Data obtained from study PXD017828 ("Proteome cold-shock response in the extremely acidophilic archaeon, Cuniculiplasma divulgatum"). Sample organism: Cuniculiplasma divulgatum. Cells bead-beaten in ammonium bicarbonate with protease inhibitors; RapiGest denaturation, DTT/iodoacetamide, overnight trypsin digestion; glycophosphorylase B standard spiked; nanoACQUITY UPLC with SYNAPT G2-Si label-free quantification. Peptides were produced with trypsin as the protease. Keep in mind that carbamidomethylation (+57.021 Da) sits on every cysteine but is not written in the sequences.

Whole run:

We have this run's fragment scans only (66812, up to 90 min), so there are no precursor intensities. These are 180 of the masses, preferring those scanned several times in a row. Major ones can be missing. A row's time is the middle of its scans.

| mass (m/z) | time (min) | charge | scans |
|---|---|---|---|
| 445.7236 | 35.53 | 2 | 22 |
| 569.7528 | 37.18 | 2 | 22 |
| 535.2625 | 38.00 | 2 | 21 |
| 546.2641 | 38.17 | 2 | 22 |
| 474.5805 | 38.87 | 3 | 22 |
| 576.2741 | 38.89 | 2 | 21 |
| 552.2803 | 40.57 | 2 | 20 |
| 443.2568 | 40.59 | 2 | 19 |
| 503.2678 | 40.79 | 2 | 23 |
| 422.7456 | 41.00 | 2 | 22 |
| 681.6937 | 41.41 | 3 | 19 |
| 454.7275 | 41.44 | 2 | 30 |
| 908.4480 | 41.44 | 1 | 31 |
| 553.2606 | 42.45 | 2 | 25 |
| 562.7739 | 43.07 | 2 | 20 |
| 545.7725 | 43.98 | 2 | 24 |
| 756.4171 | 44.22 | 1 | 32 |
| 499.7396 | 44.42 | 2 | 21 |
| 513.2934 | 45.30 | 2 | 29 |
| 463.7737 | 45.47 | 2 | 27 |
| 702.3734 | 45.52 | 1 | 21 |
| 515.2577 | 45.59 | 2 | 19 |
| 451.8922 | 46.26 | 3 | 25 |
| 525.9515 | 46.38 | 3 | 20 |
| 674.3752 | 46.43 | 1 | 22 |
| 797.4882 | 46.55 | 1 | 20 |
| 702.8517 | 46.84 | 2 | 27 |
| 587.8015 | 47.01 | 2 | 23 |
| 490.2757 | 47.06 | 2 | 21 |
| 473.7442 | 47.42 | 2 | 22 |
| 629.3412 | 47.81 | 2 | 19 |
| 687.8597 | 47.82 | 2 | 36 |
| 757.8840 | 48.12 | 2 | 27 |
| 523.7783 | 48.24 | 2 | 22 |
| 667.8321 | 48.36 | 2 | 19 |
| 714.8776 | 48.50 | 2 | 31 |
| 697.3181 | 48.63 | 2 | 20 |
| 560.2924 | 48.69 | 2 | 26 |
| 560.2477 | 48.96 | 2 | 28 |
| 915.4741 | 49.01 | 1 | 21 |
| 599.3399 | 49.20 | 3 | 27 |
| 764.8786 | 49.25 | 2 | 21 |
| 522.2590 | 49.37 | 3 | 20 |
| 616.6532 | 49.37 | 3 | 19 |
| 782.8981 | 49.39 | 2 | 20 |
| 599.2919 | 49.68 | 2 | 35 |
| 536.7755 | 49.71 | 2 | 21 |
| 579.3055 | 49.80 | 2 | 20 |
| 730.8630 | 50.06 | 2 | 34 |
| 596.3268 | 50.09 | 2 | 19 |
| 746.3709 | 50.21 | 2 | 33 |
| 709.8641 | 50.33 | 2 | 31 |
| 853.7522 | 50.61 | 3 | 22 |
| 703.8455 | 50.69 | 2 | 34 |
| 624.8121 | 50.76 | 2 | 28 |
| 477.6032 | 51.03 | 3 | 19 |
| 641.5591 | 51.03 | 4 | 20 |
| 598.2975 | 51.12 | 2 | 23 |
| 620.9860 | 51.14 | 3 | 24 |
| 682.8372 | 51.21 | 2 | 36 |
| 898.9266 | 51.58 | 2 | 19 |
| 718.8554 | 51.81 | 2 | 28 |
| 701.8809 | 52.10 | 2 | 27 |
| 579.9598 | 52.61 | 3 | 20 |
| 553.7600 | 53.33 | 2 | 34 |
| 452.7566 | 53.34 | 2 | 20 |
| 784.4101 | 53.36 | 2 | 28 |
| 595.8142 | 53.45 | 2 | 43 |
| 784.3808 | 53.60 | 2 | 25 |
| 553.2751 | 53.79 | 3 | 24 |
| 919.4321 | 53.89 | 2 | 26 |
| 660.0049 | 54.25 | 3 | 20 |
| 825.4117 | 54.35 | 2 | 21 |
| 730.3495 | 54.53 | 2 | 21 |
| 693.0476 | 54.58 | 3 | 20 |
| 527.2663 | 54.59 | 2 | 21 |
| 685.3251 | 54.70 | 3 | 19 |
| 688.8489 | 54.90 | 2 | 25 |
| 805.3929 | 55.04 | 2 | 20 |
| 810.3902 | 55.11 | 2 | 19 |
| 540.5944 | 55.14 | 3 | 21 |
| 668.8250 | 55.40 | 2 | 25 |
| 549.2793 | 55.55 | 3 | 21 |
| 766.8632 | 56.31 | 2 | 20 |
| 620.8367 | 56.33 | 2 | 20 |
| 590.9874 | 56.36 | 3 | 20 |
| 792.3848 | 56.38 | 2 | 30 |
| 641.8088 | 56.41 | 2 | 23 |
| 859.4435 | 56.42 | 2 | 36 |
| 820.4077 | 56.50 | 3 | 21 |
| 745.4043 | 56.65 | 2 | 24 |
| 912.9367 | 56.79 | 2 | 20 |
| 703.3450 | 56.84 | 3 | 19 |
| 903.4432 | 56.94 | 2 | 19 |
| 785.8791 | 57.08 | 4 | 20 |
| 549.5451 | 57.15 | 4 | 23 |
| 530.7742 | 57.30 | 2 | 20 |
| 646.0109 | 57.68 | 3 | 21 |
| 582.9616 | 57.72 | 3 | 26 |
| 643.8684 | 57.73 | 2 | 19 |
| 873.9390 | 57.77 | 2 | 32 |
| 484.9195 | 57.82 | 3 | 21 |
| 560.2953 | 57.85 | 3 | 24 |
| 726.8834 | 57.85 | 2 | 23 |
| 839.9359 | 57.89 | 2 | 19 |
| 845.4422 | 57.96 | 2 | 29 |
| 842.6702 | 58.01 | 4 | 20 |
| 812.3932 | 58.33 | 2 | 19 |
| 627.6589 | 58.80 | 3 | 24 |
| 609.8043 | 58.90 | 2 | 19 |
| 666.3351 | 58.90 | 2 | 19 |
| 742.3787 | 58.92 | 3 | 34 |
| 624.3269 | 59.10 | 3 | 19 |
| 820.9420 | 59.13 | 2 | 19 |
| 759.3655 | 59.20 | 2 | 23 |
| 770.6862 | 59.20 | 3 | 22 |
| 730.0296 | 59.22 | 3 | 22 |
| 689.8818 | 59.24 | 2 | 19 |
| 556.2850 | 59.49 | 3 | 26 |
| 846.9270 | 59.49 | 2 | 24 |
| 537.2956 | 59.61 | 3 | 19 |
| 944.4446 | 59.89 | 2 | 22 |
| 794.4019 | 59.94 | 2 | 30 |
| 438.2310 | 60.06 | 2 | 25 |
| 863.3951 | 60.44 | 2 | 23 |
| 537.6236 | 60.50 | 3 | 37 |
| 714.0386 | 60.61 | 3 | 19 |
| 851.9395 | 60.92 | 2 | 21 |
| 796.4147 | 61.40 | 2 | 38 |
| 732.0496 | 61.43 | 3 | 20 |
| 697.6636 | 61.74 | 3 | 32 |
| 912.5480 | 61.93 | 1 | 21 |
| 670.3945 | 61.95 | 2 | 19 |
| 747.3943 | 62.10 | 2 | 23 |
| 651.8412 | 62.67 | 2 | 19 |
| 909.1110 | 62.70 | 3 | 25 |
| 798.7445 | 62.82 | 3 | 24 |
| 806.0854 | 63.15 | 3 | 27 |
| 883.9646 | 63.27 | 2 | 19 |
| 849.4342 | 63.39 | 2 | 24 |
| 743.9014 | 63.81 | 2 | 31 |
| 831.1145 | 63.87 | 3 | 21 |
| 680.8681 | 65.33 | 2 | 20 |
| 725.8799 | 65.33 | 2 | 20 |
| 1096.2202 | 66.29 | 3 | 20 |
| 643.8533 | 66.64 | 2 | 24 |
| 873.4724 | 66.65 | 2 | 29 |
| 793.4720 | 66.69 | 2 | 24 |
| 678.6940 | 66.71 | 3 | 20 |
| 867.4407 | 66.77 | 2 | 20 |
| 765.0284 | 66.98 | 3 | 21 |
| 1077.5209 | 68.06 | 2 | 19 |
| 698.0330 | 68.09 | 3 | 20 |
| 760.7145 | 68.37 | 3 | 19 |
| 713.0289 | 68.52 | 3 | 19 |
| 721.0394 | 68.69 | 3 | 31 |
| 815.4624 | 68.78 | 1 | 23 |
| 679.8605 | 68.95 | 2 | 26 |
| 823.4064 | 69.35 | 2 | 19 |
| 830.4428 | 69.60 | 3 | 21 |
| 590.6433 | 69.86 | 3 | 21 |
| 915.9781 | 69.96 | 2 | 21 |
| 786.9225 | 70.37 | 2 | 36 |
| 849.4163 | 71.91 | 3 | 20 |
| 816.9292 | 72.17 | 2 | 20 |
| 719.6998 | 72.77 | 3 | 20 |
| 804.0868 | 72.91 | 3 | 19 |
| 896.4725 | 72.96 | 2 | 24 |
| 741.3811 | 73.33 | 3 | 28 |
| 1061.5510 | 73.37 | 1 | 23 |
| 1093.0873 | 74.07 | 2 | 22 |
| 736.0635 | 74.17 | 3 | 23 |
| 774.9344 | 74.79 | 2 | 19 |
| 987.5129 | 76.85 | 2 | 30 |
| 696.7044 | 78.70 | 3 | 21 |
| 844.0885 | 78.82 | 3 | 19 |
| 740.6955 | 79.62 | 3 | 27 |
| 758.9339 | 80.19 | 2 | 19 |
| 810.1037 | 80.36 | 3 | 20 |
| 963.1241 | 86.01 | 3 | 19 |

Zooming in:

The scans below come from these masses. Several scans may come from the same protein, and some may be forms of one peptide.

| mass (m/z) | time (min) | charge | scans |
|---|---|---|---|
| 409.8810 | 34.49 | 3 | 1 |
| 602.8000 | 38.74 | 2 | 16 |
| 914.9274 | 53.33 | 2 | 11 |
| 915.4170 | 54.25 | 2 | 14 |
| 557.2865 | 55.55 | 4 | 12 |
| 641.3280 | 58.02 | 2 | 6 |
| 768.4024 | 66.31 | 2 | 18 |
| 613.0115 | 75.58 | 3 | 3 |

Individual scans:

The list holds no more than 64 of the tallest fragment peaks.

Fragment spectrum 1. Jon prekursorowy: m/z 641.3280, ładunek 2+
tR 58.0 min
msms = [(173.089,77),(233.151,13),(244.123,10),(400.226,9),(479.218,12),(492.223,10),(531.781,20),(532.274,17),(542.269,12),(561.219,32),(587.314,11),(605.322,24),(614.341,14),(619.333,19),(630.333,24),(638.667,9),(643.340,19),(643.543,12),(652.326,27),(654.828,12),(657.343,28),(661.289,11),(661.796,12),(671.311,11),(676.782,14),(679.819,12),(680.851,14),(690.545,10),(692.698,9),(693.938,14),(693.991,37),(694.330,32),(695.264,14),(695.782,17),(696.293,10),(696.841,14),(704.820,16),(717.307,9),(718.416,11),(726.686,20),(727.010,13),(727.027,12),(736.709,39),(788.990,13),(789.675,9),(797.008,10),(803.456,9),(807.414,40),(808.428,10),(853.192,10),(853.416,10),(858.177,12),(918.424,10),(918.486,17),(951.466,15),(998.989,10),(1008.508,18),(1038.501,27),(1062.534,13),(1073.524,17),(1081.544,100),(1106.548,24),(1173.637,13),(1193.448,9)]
Marked peaks: b4+ (479.218) | y4+ (492.223) | y9-H2O++ (532.274) | y5-H2O+ (587.314) | y5+ (605.322) | y7+ (803.456) | y8+ (918.486) | y9+ (1081.544)
Call: SIYDVVIDTEK
Probability: 99%
Protein: Cytidylate kinase (CPM_1543, A0A1R4A8N4)

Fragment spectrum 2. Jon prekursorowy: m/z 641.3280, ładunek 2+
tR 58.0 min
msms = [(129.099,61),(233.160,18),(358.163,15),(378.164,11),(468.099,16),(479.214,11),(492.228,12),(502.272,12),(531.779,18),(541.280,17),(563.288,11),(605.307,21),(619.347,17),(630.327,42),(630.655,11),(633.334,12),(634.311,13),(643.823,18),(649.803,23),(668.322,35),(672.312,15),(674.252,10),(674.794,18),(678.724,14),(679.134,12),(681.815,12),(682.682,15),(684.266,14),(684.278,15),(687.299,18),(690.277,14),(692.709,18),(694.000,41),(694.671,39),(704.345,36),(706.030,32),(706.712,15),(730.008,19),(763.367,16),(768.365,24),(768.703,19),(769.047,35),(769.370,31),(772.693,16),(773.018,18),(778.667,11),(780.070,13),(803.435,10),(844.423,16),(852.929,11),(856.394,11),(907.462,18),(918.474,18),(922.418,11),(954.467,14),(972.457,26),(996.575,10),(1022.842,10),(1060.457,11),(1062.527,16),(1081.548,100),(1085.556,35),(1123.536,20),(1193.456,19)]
The same precursor as scan 1 and at about the same time. The peaks in common include that scan's b4+, y4+, y5+, y8+ and y9+.
Marked peaks: b4+ (479.214) | y4+ (492.228) | y9++ (541.280) | y5+ (605.307) | y7+ (803.435) | y8+ (918.474) | y9+ (1081.548)
Call: SIYDVVIDTEK
Probability: 90%
Protein: Cytidylate kinase (CPM_1543, A0A1R4A8N4)

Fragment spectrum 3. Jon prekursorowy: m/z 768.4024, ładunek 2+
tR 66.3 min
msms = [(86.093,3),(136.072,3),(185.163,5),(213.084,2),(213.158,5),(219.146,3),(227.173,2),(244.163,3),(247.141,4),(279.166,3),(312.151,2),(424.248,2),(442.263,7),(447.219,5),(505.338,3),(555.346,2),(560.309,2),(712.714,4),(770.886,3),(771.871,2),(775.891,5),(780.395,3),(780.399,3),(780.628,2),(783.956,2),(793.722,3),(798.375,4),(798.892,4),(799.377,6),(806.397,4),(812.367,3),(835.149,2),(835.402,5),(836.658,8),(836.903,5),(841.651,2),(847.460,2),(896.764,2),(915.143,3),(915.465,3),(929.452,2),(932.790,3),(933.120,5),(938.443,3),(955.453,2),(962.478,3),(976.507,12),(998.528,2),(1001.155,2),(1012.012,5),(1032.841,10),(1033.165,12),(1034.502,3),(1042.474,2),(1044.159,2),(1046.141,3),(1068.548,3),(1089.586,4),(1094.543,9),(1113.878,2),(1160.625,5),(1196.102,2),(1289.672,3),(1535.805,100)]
Marked peaks: a2+ (219.146) | y2+ (244.163) | b2+ (247.141) | y4-H2O+ (424.248) | y4+ (442.263) | b4+ (447.219) | y5+ (555.346) | b5+ (560.309) | y7+ (847.460) | y8+ (976.507) | y9+ (1089.586) | b9+ (1094.543) | y10+ (1160.625) | y11+ (1289.672) | p+ (1535.805)
Call: VFEAIEEYIPTPK
Probability: 99%
Protein: protein-synthesizing GTPase (CSP5_1710, A0A1N5W832)

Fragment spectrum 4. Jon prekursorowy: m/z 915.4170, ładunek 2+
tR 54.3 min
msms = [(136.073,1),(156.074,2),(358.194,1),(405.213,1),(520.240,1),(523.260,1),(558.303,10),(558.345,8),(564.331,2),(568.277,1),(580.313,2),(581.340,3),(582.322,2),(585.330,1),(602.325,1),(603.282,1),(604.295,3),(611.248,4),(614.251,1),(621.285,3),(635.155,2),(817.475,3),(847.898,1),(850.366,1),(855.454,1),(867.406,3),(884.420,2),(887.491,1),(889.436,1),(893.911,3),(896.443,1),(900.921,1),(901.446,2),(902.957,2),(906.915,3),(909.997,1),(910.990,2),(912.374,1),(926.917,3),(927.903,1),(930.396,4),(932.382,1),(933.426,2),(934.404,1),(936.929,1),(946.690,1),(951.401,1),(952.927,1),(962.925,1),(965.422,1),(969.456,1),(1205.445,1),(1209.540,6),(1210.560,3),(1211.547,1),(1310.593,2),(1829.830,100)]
Marked peaks: b4+ (405.213) | b5+ (520.240) | b6-H2O+ (603.282) | b6+ (621.285) | y7+ (850.366) | p-NH3++ (906.915) | y10+ (1209.540) | y11+ (1310.593) | p+ (1829.830)
Call: LGYADTPVYICEN[Deamidated]GEK
Probability: 35%
Protein: protein-synthesizing GTPase (CSP5_1710, A0A1N5W832), if the peptide is right

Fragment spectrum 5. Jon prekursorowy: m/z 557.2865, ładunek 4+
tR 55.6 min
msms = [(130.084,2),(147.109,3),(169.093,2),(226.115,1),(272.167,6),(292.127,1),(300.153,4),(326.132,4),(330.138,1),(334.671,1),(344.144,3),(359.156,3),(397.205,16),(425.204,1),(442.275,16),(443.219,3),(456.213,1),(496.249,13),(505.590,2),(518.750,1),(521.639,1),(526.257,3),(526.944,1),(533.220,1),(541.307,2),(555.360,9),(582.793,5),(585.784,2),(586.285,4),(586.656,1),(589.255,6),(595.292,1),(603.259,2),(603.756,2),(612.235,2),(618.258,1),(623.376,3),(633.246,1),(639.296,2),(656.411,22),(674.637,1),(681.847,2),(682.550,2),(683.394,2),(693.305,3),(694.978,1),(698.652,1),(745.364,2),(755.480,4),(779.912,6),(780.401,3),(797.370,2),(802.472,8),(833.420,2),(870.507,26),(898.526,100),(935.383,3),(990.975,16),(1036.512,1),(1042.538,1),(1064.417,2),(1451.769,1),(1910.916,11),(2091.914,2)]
Marked peaks: y1-NH3+ (130.084) | y1+ (147.109) | b3+ (330.138) | b4-H2O+ (425.204) | b4+ (443.219) | y4+ (456.213) | y10++ (518.750) | y13++ (681.847) | y15++ (779.912) | y10+ (1036.512)
Call: SNQLPQPVVNIGMVGHVDHGK
Probability: 90%
Protein: protein-synthesizing GTPase (CSP5_1710, A0A1N5W832)

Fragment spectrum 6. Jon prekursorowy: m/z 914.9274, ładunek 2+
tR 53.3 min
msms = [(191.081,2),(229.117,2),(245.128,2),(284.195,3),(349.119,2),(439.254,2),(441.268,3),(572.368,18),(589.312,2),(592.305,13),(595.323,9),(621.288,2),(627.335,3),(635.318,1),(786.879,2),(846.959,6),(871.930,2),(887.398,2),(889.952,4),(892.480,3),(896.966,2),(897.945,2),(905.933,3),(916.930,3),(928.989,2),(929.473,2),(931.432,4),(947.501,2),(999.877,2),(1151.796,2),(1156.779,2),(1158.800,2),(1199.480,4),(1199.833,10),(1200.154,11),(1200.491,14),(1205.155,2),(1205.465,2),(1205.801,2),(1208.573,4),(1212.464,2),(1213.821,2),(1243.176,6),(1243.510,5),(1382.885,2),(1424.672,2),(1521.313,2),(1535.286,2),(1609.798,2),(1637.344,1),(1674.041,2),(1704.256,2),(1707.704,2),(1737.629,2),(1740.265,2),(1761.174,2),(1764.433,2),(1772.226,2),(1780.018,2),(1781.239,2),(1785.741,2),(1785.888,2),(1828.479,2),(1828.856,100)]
Marked peaks: b6+ (621.288) | p-H2O++ (905.933) | y10+ (1208.573)
Call: LGYADTPVYICENGEK
Probability: 60%
Protein: protein-synthesizing GTPase (CSP5_1710, A0A1N5W832), if the peptide is right

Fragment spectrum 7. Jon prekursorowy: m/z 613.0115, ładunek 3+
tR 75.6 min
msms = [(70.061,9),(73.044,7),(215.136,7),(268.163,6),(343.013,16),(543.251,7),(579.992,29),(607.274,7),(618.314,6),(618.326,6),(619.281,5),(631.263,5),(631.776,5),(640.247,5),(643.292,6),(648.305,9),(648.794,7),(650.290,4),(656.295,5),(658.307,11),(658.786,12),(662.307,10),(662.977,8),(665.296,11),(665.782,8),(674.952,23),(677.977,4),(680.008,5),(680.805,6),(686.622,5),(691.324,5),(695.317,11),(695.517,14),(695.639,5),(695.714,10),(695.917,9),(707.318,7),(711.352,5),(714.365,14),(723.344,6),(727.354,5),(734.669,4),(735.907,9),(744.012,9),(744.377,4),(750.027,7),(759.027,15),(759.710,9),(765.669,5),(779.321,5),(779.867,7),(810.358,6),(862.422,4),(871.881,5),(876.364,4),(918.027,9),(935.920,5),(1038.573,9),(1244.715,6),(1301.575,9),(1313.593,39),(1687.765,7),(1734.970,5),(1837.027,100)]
Marked peaks: b3+ (268.163) | y16+++ (579.992) | y13++ (735.907) | y9+ (1038.573) | p+ (1837.027)
Call: VPAVATFIVAESHLLNR
Probability: 60%
Protein: protein-synthesizing GTPase (CSP5_1710, A0A1N5W832), if the peptide is right

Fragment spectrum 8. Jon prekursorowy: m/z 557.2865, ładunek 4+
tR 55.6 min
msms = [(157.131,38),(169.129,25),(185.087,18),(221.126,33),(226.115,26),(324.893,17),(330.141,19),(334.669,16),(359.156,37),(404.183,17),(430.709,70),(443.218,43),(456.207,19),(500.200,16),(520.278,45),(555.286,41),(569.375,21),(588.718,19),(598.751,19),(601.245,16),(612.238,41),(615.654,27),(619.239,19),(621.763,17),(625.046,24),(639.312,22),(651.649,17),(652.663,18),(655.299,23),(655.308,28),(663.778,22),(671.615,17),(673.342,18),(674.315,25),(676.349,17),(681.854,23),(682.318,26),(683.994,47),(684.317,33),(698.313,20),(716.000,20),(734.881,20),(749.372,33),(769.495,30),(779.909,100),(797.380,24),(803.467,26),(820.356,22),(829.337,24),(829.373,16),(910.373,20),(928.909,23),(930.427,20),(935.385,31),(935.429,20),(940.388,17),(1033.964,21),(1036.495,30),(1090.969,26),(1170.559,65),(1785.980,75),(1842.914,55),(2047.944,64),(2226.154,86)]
Same precursor as scan 5 and at about the same time. The peaks in common include scan 5's b3+, b4+, y10+, y13++ and y15++.
Marked peaks: b3+ (330.141) | b4+ (443.218) | y15+++ (520.278) | y5+ (555.286) | y13-NH3++ (673.342) | y13++ (681.854) | y7+ (749.372) | y15++ (779.909) | y10+ (1036.495) | p+ (2226.154)
Call: SNQLPQPVVNIGMVGHVDHGK
Probability: 90%
Protein: protein-synthesizing GTPase (CSP5_1710, A0A1N5W832)

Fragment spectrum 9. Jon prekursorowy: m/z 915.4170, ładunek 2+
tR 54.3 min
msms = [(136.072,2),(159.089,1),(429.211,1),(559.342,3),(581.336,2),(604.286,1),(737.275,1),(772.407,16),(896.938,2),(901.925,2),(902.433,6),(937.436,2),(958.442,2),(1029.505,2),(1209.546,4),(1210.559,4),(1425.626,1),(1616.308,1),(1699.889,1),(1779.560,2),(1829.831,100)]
Marked peaks: y6+ (737.275) | y10+ (1209.546) | y10+ iso1 (1210.559) | y12+ (1425.626) | p+ (1829.831)
Call: LGYADTPVYICEN[Deamidated]GEK
Probability: 50%
Protein: protein-synthesizing GTPase (CSP5_1710, A0A1N5W832), if the peptide is right

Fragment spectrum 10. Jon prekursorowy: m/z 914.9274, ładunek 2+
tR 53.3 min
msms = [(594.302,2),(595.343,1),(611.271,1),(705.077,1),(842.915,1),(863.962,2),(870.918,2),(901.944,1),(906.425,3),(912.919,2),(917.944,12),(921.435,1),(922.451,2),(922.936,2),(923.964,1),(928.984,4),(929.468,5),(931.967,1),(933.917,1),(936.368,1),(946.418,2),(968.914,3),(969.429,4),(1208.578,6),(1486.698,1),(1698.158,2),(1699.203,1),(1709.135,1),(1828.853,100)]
Marked peaks: p-NH3++ (906.425) | y10+ (1208.578) | p+ (1828.853)
Call: LGYADTPVYICENGEK
Probability: 60%
Protein: protein-synthesizing GTPase (CSP5_1710, A0A1N5W832), if the peptide is right

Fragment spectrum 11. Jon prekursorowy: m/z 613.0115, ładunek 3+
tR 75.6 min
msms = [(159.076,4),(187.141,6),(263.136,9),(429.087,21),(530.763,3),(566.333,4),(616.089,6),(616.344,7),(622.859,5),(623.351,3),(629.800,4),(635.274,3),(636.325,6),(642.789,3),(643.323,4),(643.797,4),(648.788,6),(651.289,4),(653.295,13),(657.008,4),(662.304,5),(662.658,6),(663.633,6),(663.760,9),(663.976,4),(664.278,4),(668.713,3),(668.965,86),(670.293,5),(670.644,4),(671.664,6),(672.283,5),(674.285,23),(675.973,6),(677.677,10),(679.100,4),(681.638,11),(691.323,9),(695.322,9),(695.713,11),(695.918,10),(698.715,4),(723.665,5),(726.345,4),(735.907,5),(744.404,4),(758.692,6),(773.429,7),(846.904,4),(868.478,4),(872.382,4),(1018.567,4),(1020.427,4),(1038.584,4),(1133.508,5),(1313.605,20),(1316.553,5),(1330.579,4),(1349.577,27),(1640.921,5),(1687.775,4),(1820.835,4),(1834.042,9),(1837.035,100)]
Marked peaks: y13++ (735.907) | y7+ (868.478) | y9+ (1038.584) | y15+ (1640.921) | p+ (1837.035)
Call: VPAVATFIVAESHLLNR
Probability: 90%
Protein: protein-synthesizing GTPase (CSP5_1710, A0A1N5W832)

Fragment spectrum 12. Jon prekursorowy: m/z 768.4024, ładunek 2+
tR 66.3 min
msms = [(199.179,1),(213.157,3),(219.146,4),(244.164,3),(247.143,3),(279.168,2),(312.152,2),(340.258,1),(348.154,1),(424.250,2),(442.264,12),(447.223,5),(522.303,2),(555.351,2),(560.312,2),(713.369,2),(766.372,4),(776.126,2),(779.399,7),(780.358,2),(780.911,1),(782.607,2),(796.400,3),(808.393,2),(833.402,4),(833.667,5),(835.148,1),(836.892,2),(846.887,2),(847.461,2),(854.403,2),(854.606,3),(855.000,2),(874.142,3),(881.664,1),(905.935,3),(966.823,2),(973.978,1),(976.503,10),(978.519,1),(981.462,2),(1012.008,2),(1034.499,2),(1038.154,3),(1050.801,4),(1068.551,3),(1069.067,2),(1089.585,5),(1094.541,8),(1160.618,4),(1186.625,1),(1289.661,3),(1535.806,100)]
Same precursor as scan 3 and at about the same time. Recurring here: scan 3's y2+, y4+, y5+, y7+, y8+, y9+, y10+ and y11+.
Marked peaks: a2+ (219.146) | y2+ (244.164) | b2+ (247.143) | internal FEA (348.154) | y4-H2O+ (424.250) | y4+ (442.264) | b4+ (447.223) | y5+ (555.351) | b5+ (560.312) | y7+ (847.461) | y8+ (976.503) | b8+ (981.462) | y9+ (1089.585) | b9+ (1094.541) | y10+ (1160.618) | y11+ (1289.661) | p+ (1535.806)
Call: VFEAIEEYIPTPK
Probability: 99%
Protein: protein-synthesizing GTPase (CSP5_1710, A0A1N5W832)

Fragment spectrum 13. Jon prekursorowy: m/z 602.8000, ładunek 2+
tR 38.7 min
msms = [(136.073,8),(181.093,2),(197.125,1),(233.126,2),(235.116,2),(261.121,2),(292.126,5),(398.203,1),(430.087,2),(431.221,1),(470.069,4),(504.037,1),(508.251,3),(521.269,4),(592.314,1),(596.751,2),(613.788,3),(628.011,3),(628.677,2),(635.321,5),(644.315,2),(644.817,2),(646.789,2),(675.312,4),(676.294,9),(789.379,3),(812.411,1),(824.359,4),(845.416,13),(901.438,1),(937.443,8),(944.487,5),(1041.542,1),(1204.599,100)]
Marked peaks: imm. Y (136.073) | a2+ (233.126) | b2+ (261.121) | b4+ (431.221) | y9++ (521.269) | y5+ (675.312) | y7+ (845.416) | b8+ (901.438) | y8+ (944.487) | y9+ (1041.542) | p+ (1204.599)
Call: YPVAVQQDER
Probability: 99%
Protein: protein-synthesizing GTPase (CSP5_1710, A0A1N5W832)

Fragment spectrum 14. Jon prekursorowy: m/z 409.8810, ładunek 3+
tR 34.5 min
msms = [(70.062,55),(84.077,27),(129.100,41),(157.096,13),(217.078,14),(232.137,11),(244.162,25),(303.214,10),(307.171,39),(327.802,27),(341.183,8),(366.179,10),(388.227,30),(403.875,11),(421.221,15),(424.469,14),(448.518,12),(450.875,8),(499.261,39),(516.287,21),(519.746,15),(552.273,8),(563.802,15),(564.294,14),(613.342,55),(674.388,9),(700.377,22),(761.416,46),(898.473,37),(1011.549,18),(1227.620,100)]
Marked peaks: b2+ (217.078) | y2+ (303.214) | internal DIH (366.179) | p-H2O+++ (403.875) | y9++ (563.802) | y5+ (674.388) | y6+ (761.416) | y7+ (898.473) | y8+ (1011.549)
Call: TDIHSEEIKR
Probability: 99%
Protein: protein-synthesizing GTPase (CSP5_1710, A0A1N5W832)

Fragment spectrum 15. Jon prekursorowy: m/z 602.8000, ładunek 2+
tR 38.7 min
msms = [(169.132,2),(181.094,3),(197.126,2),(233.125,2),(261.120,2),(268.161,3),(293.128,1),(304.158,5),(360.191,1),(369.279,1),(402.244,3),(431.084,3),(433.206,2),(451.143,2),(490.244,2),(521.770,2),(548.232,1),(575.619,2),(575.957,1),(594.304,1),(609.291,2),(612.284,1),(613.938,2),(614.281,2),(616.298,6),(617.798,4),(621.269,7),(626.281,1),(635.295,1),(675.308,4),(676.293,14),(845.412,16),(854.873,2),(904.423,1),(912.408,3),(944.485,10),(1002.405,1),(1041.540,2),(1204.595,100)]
The same precursor as scan 13 and at about the same time. The peaks in common include scan 13's b2+, y5+, y7+, y8+ and y9+.
Marked peaks: a2+ (233.125) | b2+ (261.120) | y2+ (304.158) | b3+ (360.191) | y5+ (675.308) | y7+ (845.412) | y8+ (944.485) | y9+ (1041.540) | p+ (1204.595)
Call: YPVAVQQDER
Probability: 99%
Protein: protein-synthesizing GTPase (CSP5_1710, A0A1N5W832)

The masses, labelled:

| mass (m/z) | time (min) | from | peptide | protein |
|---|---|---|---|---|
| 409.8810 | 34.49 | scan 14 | TDIHSEEIKR | protein-synthesizing GTPase (A0A1N5W832) |
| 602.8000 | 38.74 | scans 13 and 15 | YPVAVQQDER | protein-synthesizing GTPase (A0A1N5W832) |
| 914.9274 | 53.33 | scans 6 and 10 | LGYADTPVYICENGEK (uncertain) | protein-synthesizing GTPase (A0A1N5W832), if the peptide is right |
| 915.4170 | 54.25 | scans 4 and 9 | LGYADTPVYICEN[Deamidated]GEK (only a guess) | protein-synthesizing GTPase (A0A1N5W832), if the peptide is right |
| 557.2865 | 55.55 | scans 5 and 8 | SNQLPQPVVNIGMVGHVDHGK | protein-synthesizing GTPase (A0A1N5W832) |
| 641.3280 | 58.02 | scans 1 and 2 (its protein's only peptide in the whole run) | SIYDVVIDTEK | Cytidylate kinase (A0A1R4A8N4) (rests on one peptide) |
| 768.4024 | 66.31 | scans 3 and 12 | VFEAIEEYIPTPK | protein-synthesizing GTPase (A0A1N5W832) |
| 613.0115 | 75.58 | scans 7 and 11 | VPAVATFIVAESHLLNR | protein-synthesizing GTPase (A0A1N5W832) |

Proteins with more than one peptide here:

- Scans 3, 5, 8, 11, 12, 13, 14 and 15: 5 peptides of protein-synthesizing GTPase (CSP5_1710, A0A1N5W832). These scans cover residues 2-22, 34-43, 186-198, 314-330 and 376-385 of its 408 residues. Scans 4, 6, 7, 9 and 10 may belong here too.